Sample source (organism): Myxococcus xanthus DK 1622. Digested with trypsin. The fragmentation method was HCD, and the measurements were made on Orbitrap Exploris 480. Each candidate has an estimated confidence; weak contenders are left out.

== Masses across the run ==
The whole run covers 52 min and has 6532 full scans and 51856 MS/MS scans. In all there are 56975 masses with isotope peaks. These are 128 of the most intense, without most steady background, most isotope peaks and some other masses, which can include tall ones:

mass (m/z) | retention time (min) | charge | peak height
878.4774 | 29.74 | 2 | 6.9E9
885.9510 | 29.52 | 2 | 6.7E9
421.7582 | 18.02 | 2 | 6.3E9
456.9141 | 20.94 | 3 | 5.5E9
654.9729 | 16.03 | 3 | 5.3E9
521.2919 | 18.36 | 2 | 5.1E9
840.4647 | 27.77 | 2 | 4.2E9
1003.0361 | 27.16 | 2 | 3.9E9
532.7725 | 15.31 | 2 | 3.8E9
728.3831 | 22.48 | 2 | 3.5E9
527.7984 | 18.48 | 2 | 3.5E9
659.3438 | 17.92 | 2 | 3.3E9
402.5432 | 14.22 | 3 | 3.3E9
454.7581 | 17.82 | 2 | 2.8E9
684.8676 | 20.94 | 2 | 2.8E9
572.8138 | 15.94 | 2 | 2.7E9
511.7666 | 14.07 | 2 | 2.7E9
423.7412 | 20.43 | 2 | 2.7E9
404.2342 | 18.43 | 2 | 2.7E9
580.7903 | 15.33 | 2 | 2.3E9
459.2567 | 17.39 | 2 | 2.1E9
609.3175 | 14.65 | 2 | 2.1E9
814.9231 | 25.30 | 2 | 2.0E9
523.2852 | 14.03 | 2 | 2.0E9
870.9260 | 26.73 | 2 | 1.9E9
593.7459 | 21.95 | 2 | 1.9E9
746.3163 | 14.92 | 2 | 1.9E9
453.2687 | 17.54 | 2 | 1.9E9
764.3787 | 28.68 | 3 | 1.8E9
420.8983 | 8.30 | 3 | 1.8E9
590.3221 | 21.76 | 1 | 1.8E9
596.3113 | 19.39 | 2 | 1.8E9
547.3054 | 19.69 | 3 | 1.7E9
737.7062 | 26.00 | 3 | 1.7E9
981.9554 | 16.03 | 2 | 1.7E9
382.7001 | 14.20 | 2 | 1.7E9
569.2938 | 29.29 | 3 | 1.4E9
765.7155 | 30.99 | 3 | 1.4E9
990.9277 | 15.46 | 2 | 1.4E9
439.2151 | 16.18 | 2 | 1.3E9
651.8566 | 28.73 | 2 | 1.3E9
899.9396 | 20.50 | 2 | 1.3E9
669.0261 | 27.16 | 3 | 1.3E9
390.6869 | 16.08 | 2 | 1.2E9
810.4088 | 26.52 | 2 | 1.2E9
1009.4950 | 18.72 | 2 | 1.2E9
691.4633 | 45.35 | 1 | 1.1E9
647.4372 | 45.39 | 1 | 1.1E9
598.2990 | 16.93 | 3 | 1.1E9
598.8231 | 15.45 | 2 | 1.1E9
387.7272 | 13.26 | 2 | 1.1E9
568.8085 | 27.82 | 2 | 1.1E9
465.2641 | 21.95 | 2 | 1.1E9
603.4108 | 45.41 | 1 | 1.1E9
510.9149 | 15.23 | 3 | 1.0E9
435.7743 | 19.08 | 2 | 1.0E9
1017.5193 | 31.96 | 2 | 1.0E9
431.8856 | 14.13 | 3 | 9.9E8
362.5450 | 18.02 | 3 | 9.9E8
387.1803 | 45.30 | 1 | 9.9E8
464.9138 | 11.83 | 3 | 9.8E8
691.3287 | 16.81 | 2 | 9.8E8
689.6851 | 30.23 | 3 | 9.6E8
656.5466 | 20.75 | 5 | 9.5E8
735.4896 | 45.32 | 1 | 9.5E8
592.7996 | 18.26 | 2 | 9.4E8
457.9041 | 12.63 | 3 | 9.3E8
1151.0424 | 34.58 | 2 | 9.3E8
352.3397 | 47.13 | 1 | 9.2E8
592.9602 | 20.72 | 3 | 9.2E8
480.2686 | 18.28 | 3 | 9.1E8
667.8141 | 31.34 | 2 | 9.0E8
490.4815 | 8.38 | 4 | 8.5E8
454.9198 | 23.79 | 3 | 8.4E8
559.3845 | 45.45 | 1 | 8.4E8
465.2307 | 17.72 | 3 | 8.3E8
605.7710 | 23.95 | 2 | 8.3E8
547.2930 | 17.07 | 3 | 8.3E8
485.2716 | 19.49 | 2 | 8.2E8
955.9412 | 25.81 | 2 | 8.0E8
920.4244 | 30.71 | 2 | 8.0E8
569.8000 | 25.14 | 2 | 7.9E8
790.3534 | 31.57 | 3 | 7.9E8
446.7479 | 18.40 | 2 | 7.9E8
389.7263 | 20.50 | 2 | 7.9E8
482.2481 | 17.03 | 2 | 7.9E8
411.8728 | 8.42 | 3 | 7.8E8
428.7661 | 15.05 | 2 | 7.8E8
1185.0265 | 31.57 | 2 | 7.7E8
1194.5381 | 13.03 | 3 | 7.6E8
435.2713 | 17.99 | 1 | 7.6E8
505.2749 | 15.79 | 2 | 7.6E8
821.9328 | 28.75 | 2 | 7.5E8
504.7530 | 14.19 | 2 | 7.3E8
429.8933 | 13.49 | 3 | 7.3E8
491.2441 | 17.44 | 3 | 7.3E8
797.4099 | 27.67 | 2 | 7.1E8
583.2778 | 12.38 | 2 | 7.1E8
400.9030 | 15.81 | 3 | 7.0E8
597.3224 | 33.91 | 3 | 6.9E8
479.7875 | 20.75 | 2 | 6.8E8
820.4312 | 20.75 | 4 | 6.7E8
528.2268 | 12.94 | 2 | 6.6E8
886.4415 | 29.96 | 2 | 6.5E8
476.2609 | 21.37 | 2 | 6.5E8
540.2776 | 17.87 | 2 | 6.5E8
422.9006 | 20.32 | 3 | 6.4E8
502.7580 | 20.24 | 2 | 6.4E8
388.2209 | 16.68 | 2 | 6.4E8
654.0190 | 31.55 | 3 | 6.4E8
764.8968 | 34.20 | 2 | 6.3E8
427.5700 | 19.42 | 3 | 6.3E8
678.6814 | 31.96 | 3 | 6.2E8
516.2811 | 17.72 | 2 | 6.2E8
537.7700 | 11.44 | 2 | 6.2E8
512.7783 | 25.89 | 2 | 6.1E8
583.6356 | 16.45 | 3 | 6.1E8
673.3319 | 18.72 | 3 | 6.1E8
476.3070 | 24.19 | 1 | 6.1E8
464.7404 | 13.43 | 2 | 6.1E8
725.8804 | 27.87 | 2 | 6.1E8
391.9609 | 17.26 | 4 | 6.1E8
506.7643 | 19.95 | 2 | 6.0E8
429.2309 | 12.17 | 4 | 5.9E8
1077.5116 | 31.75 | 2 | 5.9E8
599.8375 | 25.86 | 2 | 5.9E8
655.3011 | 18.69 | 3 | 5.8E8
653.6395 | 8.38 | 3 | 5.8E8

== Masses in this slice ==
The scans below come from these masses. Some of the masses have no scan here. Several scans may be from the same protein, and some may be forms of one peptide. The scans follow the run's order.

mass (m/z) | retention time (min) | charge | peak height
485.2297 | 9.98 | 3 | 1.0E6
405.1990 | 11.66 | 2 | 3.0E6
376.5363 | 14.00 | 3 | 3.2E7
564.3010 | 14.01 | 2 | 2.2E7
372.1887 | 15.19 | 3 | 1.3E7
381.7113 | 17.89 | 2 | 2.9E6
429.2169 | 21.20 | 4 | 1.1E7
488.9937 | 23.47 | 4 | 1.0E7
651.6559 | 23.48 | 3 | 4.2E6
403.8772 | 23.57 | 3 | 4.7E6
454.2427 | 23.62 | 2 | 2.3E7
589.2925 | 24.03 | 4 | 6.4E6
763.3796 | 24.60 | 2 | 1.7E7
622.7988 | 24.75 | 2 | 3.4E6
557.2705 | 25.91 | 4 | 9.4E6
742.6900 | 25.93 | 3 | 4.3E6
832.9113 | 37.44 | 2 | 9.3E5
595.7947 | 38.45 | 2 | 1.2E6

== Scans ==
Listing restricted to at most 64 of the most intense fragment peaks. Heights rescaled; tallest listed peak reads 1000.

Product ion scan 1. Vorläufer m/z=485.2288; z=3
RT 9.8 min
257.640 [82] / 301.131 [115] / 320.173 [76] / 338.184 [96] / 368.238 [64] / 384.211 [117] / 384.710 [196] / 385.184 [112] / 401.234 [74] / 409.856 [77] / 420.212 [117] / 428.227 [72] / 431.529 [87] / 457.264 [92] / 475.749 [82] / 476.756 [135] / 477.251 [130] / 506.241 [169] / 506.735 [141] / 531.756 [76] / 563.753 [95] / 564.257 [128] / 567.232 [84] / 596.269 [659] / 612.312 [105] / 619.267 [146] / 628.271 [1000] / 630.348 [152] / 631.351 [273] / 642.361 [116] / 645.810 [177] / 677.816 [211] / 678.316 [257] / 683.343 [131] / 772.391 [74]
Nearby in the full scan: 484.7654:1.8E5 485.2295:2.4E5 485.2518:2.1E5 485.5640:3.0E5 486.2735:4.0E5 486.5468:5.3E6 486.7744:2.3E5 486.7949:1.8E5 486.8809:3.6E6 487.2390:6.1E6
Peptide candidates:
* VVEDGDRPM[Oxidation]TYR [firm]
From: 1,4-alpha-glucan branching enzyme GlgB (glgB, Q1D654)
Assigned peaks: y2-H2O at 320.173; y2 at 338.184; y6(2+) at 420.212; y8(2+) at 506.241; y9-CH4SO(2+) at 531.756; y9(2+) at 563.753; y9(2+) iso1 at 564.257; y10-H2O(2+) at 619.267; y10(2+) at 628.271; y11-CH4SO(2+) at 645.810; y11(2+) at 677.816; y11(2+) iso1 at 678.316

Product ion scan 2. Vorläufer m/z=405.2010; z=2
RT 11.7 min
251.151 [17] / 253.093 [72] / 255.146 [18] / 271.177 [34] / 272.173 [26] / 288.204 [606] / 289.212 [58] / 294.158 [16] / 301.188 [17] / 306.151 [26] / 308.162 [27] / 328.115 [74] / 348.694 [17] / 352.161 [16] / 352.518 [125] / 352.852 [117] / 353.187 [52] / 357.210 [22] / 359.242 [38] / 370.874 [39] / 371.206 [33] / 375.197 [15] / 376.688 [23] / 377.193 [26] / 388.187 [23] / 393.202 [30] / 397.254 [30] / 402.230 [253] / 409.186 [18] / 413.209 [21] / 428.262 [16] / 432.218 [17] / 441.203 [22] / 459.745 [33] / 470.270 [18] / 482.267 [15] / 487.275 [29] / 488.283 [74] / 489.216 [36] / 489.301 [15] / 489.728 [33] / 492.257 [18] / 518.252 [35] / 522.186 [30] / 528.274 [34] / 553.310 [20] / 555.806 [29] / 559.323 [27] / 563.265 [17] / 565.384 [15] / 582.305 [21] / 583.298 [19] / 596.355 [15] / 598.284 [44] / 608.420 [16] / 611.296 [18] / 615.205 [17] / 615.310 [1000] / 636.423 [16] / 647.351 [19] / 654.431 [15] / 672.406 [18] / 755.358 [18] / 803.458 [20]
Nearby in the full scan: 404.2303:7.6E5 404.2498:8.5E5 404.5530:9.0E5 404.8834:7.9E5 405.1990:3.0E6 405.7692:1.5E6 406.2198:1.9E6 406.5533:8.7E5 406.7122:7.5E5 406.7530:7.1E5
Peptide candidates:
* GHPDDLR [fair]
From: 1,4-alpha-glucan branching enzyme GlgB (glgB, Q1D654), if the peptide is right
Assigned peaks: y2-NH3 at 271.177; y2 at 288.204; y5(2+) at 308.162; int. PDD at 328.115; y6(2+) at 376.688; y4 at 518.252; b5 at 522.186; y5-NH3 at 598.284; y5 at 615.310

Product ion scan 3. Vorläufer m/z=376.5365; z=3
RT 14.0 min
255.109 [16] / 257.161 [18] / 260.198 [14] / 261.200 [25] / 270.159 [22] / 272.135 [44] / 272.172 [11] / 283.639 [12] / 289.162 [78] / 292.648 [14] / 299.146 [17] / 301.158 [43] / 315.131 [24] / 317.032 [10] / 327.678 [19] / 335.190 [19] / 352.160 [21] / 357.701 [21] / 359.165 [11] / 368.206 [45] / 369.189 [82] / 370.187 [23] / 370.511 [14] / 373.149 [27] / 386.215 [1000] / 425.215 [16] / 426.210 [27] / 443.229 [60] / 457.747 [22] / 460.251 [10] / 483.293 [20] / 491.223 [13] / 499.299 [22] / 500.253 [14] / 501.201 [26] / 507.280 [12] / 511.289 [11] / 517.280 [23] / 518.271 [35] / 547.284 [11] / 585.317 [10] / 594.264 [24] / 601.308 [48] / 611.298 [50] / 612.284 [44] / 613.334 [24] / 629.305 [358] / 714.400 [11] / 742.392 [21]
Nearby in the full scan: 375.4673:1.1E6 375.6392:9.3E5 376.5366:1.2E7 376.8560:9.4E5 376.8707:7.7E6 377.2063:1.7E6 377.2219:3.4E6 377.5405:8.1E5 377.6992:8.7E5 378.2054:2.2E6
Peptide candidates:
* KQGEWIPNR [firm]
From: 1,4-alpha-glucan branching enzyme GlgB (glgB, Q1D654)
Assigned peaks: b2 at 257.161; y2-NH3 at 272.135; y2 at 289.162; int. QGE at 315.131; y3-H2O at 368.206; y3-NH3 at 369.189; int. GEW at 373.149; y3 at 386.215; b4-H2O at 425.215; b4 at 443.229; y4 at 499.299; y8(2+) at 500.253; a5 at 601.308; b5-H2O at 611.298; b5-NH3 at 612.284; b5 at 629.305; b6 at 742.392

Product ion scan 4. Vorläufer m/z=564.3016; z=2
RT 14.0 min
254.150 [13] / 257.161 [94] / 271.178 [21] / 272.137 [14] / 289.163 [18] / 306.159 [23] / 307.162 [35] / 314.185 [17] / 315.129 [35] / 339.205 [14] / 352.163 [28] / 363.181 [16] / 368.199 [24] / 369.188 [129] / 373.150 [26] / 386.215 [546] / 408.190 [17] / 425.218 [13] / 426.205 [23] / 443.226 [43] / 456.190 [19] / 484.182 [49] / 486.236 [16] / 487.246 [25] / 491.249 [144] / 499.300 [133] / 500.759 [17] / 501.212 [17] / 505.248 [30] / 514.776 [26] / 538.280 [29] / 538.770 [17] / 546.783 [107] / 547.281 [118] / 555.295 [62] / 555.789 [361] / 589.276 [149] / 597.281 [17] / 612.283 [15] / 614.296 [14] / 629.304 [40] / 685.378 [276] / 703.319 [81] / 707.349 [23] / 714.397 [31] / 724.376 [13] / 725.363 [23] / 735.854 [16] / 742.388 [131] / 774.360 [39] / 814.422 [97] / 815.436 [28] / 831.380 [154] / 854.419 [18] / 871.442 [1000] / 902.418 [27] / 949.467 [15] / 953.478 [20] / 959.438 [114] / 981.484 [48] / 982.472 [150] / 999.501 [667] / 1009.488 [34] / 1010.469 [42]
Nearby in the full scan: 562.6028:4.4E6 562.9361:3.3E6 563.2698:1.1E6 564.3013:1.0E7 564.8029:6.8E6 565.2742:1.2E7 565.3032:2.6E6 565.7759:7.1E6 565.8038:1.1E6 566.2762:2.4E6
Same neutral mass as scan 3, at another charge and at about the same time. Recurring here: that scan's b2, b4, b5, b6, y2, y3 and y4.
Peptide candidates:
* KQGEWIPNR [firm]
From: 1,4-alpha-glucan branching enzyme GlgB (glgB, Q1D654)
Assigned peaks: b2 at 257.161; y2-NH3 at 272.137; y2 at 289.163; b3 at 314.185; int. QGE at 315.129; b6-NH3(2+) at 363.181; y3-NH3 at 369.188; int. GEW at 373.150; y3 at 386.215; b4-H2O at 425.218; b4 at 443.226; int. GEWI at 486.236; y8-H2O(2+) at 491.249; y4 at 499.300; int. QGEW at 501.212; precursor-H2O(2+) at 555.295; precursor-NH3(2+) at 555.789; b5-NH3 at 612.283; b5 at 629.304; y5 at 685.378; a6 at 714.397; b6-H2O at 724.376; b6-NH3 at 725.363; b6 at 742.388; y6 at 814.422; y7-NH3 at 854.419; y7 at 871.442; b8 at 953.478; y8-H2O at 981.484; y8-NH3 at 982.472; y8 at 999.501
Another precursor seems to contribute: GLGAGANPEMGR/2 at m/z 565.27, with y5 at 589.276; y6 at 703.319; y7 at 774.360; y8 at 831.380; y9 at 902.418; y10 at 959.438

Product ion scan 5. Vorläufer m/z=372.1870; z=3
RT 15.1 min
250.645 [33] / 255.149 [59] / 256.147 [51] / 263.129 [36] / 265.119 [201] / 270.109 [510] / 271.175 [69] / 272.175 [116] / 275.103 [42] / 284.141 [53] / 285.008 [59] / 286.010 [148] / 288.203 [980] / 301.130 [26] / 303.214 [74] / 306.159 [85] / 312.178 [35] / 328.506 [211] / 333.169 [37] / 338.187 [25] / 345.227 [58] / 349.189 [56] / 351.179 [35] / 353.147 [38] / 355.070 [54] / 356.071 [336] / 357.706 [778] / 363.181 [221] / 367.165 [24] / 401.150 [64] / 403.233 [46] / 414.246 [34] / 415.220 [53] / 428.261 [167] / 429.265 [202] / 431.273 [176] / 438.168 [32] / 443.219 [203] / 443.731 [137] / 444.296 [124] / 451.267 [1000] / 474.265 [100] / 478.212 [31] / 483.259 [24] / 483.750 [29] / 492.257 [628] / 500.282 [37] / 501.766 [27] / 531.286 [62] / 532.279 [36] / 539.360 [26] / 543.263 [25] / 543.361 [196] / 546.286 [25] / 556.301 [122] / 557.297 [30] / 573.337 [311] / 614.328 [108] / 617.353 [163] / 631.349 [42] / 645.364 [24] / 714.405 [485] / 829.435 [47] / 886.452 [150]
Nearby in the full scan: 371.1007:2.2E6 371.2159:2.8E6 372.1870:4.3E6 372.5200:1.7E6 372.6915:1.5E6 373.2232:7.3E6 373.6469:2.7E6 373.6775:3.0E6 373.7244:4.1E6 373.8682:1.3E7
Peptide candidates:
* MPGDPWQKR [firm]
From: 1,4-alpha-glucan branching enzyme GlgB (glgB, Q1D654)
Assigned peaks: int. PGD at 270.109; y2 at 303.214; y8(3+) at 328.506; y5-NH3(2+) at 349.189; y5(2+) at 357.706; b4 at 401.150; y3-NH3 at 414.246; y6(2+) at 415.220; y3 at 431.273; y7(2+) at 443.731; y8(2+) at 492.257; y4 at 617.353; y5 at 714.405; y6 at 829.435; y7 at 886.452

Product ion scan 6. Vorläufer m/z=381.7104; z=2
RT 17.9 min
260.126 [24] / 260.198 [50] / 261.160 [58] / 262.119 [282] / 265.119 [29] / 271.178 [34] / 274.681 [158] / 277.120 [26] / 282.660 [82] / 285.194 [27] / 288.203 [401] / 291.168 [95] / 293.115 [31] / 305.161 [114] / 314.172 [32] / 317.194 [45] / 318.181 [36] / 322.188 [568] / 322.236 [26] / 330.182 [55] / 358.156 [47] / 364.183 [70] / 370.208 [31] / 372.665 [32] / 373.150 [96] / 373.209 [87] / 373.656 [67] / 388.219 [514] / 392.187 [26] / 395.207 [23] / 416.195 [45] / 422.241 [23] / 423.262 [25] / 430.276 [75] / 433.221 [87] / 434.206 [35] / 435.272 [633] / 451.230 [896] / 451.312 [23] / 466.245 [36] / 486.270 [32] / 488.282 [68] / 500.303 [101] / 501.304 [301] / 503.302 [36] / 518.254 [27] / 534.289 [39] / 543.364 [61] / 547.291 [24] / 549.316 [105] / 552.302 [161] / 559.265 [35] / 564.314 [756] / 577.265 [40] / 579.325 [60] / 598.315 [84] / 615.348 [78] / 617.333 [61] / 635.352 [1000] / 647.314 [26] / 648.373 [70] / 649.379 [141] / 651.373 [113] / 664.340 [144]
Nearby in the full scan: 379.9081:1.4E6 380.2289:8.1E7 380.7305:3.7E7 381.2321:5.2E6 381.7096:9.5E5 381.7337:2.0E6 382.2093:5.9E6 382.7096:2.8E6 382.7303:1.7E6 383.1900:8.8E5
Peptide candidates:
* NFLIANA [fair]
From: 1,4-alpha-glucan branching enzyme GlgB (glgB, Q1D654), if the peptide is right
Assigned peaks: b2 at 262.119; y4-H2O at 370.208; y4 at 388.219; y5 at 501.304; y6 at 648.373

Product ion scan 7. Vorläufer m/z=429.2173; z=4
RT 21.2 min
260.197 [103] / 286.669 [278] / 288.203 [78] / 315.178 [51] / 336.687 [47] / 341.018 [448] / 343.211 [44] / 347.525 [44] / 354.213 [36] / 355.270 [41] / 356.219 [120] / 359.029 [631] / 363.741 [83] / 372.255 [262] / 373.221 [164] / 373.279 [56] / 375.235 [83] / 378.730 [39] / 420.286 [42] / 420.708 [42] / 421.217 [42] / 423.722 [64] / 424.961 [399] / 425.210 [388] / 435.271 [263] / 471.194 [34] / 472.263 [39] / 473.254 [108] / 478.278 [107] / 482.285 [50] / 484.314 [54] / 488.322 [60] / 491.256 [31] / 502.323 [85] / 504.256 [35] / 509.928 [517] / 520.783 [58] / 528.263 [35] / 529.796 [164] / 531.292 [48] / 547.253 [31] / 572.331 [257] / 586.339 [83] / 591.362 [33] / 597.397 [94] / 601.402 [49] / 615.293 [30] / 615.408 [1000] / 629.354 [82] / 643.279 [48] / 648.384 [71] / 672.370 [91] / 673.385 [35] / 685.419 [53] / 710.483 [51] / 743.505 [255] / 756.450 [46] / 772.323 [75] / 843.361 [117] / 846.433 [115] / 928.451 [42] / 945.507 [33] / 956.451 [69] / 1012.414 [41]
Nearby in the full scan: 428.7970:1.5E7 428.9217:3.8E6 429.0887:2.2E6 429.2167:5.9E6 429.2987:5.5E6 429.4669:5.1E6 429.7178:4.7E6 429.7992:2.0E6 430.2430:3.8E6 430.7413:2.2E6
Peptide candidates:
* WGGRENEEAIHFLR [good]
From: 1,4-alpha-glucan branching enzyme GlgB (glgB, Q1D654)
Assigned peaks: y4(2+) at 286.669; y2 at 288.203; y5(2+) at 343.211; y6(2+) at 378.730; precursor-NH3(4+) at 424.961; precursor-NH3(4+) iso1 at 425.210; y3 at 435.271; b8-NH3(2+) at 471.194; y13(3+) at 509.928; y4 at 572.331; y5 at 685.419; y6 at 756.450; b9-NH3 at 1012.414

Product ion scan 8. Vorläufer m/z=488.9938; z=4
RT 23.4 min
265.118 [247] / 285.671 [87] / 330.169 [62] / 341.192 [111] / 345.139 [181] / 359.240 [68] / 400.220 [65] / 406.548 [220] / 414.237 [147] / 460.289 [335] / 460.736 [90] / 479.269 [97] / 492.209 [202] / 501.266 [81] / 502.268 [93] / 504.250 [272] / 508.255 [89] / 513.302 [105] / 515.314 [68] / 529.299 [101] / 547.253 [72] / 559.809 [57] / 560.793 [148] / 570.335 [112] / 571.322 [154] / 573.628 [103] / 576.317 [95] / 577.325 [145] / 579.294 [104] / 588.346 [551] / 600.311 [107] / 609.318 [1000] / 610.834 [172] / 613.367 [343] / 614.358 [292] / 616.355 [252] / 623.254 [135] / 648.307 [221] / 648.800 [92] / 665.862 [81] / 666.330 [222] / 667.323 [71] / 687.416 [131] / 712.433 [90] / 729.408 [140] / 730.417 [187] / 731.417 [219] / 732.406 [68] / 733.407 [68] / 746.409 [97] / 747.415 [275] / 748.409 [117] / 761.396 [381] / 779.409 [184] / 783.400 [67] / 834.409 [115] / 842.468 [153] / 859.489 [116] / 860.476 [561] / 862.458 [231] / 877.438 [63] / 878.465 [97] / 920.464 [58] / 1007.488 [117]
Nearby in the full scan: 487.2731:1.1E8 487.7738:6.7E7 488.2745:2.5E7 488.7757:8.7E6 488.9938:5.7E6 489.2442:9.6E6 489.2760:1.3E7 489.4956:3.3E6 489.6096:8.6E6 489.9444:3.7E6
Peptide candidates:
* SEQFMLPLSHDEVVHGK [firm]
From: 1,4-alpha-glucan branching enzyme GlgB (glgB, Q1D654)
Assigned peaks: y3 at 341.192; b3 at 345.139; y11(3+) at 406.548; y8(2+) at 460.736; b4 at 492.209; y9(2+) at 504.250; y10(2+) at 560.793; y11-H2O(2+) at 600.311; y11(2+) at 609.318; b5 at 623.254; y12(2+) at 665.862; y7 at 783.400; y8 at 920.464; y9 at 1007.488

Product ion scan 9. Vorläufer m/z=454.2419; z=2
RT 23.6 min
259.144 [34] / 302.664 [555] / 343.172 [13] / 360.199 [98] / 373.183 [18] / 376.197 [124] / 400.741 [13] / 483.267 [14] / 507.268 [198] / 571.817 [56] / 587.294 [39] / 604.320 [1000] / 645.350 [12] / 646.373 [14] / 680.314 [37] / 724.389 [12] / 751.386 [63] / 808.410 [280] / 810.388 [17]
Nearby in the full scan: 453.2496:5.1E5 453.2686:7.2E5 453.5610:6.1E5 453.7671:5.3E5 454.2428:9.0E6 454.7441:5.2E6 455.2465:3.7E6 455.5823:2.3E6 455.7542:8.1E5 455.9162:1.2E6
Peptide candidates:
* VGFPFQGR [firm]
From: 1,4-alpha-glucan branching enzyme GlgB (glgB, Q1D654)
Assigned peaks: y5(2+) at 302.664; y3-NH3 at 343.172; y3 at 360.199; y6(2+) at 376.197; y4 at 507.268; y5-NH3 at 587.294; y5 at 604.320; y6 at 751.386; y7 at 808.410

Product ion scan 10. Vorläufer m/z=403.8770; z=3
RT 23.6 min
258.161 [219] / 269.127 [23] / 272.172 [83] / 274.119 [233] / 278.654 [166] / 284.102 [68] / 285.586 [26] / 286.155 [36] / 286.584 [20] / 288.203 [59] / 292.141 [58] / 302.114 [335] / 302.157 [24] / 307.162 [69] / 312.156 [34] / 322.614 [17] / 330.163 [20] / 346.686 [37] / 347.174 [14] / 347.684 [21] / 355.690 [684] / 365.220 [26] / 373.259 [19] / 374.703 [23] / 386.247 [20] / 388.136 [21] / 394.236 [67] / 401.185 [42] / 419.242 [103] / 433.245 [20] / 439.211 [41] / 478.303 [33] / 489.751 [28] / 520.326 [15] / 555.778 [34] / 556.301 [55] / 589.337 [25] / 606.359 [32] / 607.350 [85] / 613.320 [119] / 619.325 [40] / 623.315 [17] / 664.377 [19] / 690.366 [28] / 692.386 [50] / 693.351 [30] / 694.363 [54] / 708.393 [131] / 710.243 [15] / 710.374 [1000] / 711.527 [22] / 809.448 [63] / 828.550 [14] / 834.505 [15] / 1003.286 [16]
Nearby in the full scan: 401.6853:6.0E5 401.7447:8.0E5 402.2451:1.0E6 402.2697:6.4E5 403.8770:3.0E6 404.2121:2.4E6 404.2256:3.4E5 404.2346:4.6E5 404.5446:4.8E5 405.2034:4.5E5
Peptide candidates:
* VDWVPGHFPR [firm]
From: 1,4-alpha-glucan branching enzyme GlgB (glgB, Q1D654)
Assigned peaks: int. WV-CO at 258.161; y2 at 272.172; int. DW-CO at 274.119; y4(2+) at 278.654; int. WV at 286.155; int. PGH at 292.141; int. DW at 302.114; y5(2+) at 307.162; y6-NH3(2+) at 347.174; y6(2+) at 355.690; b3 at 401.185; y3 at 419.242; int. PGHF at 439.211; y8-NH3(2+) at 489.751; y9(2+) at 555.778; y4 at 556.301; y5 at 613.320; y6-NH3 at 693.351; y6 at 710.374; y7 at 809.448

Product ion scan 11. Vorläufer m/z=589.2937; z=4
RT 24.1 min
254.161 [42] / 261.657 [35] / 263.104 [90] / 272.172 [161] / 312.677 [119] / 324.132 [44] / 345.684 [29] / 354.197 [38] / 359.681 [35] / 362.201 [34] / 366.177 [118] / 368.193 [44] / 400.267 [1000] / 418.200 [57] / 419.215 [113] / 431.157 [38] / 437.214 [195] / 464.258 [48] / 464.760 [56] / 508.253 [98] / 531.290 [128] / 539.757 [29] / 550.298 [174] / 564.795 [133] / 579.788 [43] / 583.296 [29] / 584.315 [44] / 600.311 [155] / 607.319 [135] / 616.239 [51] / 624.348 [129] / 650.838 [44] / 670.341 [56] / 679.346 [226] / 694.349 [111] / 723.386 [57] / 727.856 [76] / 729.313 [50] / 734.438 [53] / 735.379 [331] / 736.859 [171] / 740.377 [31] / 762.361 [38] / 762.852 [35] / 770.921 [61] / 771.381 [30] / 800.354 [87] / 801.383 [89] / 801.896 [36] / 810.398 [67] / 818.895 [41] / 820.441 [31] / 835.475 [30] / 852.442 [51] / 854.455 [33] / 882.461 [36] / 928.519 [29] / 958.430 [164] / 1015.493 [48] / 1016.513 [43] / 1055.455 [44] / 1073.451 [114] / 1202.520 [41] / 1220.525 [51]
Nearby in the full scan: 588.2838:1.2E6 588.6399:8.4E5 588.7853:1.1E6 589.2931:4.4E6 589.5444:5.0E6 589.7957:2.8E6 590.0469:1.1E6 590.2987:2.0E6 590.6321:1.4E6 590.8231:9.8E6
Peptide candidates:
* DLHALGQFDGTALYEHADPRK [firm]
From: 1,4-alpha-glucan branching enzyme GlgB (glgB, Q1D654)
Assigned peaks: int. PR at 254.161; int. FD at 263.104; int. HAD at 324.132; b7-NH3(2+) at 359.681; y6(2+) at 362.201; b3 at 366.177; b7(2+) at 368.193; y3 at 400.267; y7-NH3(2+) at 418.200; b4 at 437.214; y8(2+) at 508.253; b5 at 550.298; y9(2+) at 564.795; y10(2+) at 600.311; b6 at 607.319; y11(2+) at 650.838; b13(2+) at 670.341; y12(2+) at 679.346; y6 at 723.386; y13-H2O(2+) at 727.856; b7 at 735.379; y13(2+) at 736.859; y14-H2O(2+) at 801.383; y14(2+) at 810.398; y7 at 852.442; y8 at 1015.493

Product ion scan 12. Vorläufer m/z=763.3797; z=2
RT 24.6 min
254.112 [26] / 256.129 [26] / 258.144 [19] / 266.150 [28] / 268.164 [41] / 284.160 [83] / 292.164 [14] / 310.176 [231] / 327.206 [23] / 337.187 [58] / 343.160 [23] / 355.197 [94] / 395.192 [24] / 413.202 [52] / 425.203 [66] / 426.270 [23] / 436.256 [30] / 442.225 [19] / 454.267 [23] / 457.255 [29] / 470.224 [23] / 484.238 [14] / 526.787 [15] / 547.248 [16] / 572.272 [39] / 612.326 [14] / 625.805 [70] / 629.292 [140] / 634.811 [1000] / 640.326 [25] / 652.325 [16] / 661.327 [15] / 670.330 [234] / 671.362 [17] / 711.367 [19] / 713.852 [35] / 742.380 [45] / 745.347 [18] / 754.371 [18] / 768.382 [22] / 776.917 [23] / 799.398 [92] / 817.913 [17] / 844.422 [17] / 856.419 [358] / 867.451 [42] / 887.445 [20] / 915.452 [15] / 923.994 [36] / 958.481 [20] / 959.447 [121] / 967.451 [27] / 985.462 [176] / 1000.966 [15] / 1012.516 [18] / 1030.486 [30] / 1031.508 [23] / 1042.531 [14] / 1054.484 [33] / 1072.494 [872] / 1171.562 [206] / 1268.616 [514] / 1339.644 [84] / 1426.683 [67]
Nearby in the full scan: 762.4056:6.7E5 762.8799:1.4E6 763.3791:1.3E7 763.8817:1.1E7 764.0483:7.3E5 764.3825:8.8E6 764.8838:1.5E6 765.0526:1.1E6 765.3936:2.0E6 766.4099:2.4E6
Peptide candidates:
* VSAPVSEGGLGFDYK [firm]
From: 1,4-alpha-glucan branching enzyme GlgB (glgB, Q1D654)
Assigned peaks: int. SAP at 256.129; b3 at 258.144; int. PVS-H2O at 266.150; int. APV at 268.164; int. PVS at 284.160; y2-H2O at 292.164; y2 at 310.176; b4-H2O at 337.187; b4 at 355.197; int. PVSE at 413.202; y3 at 425.203; a5 at 426.270; b5-H2O at 436.256; b5 at 454.267; int. PVSEG at 470.224; y4 at 572.272; y12-H2O(2+) at 625.805; y5 at 629.292; y12(2+) at 634.811; b7-H2O at 652.325; y13-H2O(2+) at 661.327; y14(2+) at 713.852; y6 at 742.380; precursor-H2O(2+) at 754.371; y7 at 799.398; y8 at 856.419; y9-H2O at 967.451; y9 at 985.462; y10-H2O at 1054.484; y10 at 1072.494; y11 at 1171.562; y12 at 1268.616; y13 at 1339.644; y14 at 1426.683

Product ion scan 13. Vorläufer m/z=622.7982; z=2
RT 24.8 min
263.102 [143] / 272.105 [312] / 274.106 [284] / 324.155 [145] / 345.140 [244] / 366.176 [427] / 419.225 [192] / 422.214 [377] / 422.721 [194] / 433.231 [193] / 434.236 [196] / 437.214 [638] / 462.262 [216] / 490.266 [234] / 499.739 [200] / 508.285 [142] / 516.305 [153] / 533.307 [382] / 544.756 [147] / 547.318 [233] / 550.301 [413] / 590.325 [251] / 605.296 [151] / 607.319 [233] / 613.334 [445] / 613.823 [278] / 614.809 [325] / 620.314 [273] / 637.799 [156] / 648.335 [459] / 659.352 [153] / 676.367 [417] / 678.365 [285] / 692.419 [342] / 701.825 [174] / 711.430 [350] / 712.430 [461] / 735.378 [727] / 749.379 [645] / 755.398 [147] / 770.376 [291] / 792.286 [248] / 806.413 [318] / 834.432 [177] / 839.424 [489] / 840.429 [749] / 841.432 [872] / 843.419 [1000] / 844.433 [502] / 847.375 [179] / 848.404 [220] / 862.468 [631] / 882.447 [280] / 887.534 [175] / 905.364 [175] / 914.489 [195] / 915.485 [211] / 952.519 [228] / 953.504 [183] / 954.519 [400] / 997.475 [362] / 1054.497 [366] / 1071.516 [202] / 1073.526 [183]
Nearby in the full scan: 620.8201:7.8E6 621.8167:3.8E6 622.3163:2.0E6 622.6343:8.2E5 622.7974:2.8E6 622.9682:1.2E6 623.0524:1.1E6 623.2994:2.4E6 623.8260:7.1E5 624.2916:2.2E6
Relative to scan 11, the neutral mass is about 1109.56 Da lighter. Shared peaks include that scan's b3, b4, b5, b6 and b7.
Peptide candidates:
* DLHALGQFDGTA [firm]
From: 1,4-alpha-glucan branching enzyme GlgB (glgB, Q1D654)
Assigned peaks: y4-H2O at 345.140; b3 at 366.176; b4 at 437.214; y10-H2O(2+) at 499.739; b5 at 550.301; b6 at 607.319; b7 at 735.378; b8 at 882.447; b9 at 997.475; b10 at 1054.497

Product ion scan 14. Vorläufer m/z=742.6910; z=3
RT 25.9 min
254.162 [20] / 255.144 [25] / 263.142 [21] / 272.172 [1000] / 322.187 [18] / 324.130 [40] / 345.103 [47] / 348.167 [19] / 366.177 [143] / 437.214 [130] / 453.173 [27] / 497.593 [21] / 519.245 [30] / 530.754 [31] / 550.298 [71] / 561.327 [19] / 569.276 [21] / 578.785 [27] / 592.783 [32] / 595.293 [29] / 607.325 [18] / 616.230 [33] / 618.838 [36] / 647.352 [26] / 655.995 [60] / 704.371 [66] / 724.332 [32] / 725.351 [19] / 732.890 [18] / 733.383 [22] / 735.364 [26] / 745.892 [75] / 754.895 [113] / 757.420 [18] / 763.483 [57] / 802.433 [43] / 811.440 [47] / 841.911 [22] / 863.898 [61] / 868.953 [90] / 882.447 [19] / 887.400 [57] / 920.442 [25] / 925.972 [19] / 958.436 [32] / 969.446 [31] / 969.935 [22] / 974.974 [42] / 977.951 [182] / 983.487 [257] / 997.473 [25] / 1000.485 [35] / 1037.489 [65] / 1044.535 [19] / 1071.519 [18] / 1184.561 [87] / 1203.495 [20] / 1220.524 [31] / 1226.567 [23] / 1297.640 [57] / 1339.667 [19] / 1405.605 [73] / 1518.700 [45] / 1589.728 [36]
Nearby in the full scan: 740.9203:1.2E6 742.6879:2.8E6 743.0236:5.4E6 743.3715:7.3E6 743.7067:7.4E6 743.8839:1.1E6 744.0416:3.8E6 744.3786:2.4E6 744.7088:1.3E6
Relative to scan 11, the neutral mass is about 128.09 Da lighter. The peaks in common include scan 11's b3, b4, b5 and b6. Moved by the same mass: that scan's y3 to 272.172 (y2 here), y6 to 595.293 (y5 here), y7 to 724.332 (y6 here), y8 to 887.400 (y7 here).
Peptide candidates:
* DLHALGQFDGTALYEHADPR [firm]
From: 1,4-alpha-glucan branching enzyme GlgB (glgB, Q1D654)
Assigned peaks: y2-H2O at 254.162; y2-NH3 at 255.144; y2 at 272.172; int. LHA at 322.187; int. HAD at 324.130; b3-H2O at 348.167; b3 at 366.177; b4 at 437.214; int. EHAD at 453.173; b5 at 550.298; b11-H2O(2+) at 569.276; y5 at 595.293; b6 at 607.325; y6 at 724.332; b8 at 882.447; y7 at 887.400; b17(2+) at 920.442; b18-NH3(2+) at 969.446; b18(2+) at 977.951; b9 at 997.473; y8 at 1000.485; y9 at 1071.519; b13 at 1339.667

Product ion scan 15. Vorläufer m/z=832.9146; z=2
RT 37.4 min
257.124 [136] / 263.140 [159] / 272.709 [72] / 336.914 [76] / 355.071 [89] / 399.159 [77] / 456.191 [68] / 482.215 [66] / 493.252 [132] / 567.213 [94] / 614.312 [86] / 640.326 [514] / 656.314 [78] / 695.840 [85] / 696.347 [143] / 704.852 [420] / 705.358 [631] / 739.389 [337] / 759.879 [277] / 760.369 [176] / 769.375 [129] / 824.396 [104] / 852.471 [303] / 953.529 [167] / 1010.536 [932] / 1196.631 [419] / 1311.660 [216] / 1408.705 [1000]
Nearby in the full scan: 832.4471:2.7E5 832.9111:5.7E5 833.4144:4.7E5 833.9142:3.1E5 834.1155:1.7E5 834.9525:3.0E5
Peptide candidates:
* GAQPDWGTLVFNFGR [firm]
From: 1,4-alpha-glucan branching enzyme GlgB (glgB, Q1D654)
Assigned peaks: b3 at 257.124; int. PDWG at 456.191; y4 at 493.252; y5 at 640.326; y12-H2O(2+) at 695.840; y12-NH3(2+) at 696.347; y12(2+) at 704.852; y12(2+) iso1 at 705.358; y6 at 739.389; y13-H2O(2+) at 759.879; y13-NH3(2+) at 760.369; precursor-NH3(2+) at 824.396; y7 at 852.471; y8 at 953.529; y9 at 1010.536; y10 at 1196.631; y11 at 1311.660; y12 at 1408.705

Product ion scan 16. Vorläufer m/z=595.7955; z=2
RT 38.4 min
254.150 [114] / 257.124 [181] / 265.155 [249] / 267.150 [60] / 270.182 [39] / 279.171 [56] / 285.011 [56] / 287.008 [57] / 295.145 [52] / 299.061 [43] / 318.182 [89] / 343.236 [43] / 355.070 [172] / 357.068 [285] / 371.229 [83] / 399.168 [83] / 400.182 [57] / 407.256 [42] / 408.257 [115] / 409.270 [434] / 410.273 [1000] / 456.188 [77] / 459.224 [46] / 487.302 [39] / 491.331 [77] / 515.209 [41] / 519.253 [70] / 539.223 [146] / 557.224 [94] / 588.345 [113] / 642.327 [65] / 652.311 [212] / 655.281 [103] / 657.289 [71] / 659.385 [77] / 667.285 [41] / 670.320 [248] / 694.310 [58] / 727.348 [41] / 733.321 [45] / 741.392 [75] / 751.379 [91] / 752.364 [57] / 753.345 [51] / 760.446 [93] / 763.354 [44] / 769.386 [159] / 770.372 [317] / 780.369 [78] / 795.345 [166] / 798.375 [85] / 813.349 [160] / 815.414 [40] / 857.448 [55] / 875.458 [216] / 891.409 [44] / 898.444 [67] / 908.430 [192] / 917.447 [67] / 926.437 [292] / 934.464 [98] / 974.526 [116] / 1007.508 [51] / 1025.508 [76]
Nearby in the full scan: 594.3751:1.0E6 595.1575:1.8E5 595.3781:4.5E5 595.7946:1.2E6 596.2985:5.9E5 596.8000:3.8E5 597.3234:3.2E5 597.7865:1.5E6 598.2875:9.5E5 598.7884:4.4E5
Against scan 15, the neutral mass is about 474.24 Da lighter. The peaks in common include that scan's b3. Moved by the same mass: scan 15's y6 to 265.155 (y2 here), y12 to 934.464 (y8 here).
Peptide candidates:
* GAQPDWGTLVF [firm]
From: 1,4-alpha-glucan branching enzyme GlgB (glgB, Q1D654)
Assigned peaks: b3 at 257.124; y2 at 265.155; int. GTLV at 371.229; int. PDW at 399.168; int. PDWG at 456.188; b6 at 655.281; int. PDWGTL at 670.320; b8-H2O at 795.345; b8 at 813.349; a9 at 898.444; b9-H2O at 908.430; b9 at 926.437; y8 at 934.464; b10 at 1025.508

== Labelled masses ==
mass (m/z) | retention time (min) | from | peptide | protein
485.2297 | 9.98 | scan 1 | VVEDGDRPM[Oxidation]TYR | glgB
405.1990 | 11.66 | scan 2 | GHPDDLR (uncertain) | glgB, if the peptide is right
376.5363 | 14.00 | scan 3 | KQGEWIPNR | glgB
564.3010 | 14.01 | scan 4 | KQGEWIPNR | glgB
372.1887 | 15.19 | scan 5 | MPGDPWQKR | glgB
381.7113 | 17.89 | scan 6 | NFLIANA (uncertain) | glgB, if the peptide is right
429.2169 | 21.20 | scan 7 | WGGRENEEAIHFLR | glgB
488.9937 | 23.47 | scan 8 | SEQFMLPLSHDEVVHGK | glgB
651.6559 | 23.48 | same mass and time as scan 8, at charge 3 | SEQFMLPLSHDEVVHGK | glgB
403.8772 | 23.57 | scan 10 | VDWVPGHFPR | glgB
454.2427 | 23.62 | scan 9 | VGFPFQGR | glgB
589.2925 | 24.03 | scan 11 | DLHALGQFDGTALYEHADPRK | glgB
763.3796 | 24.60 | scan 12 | VSAPVSEGGLGFDYK | glgB
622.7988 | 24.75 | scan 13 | DLHALGQFDGTA | glgB
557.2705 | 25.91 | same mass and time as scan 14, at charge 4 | DLHALGQFDGTALYEHADPR | glgB
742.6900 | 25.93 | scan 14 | DLHALGQFDGTALYEHADPR | glgB
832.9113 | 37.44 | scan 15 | GAQPDWGTLVFNFGR | glgB
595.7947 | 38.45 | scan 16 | GAQPDWGTLVF | glgB

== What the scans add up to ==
- Scans 1, 3, 4, 5, 7, 8, 9, 10, 11, 12, 13, 14, 15 and 16: 13 peptides of 1,4-alpha-glucan branching enzyme GlgB (glgB, Q1D654). These scans cover residues 264-275, 343-388, 427-449, 475-489, 525-541, 548-556 and 675-682 of its 734 residues. Scans 2 and 6 may belong here too.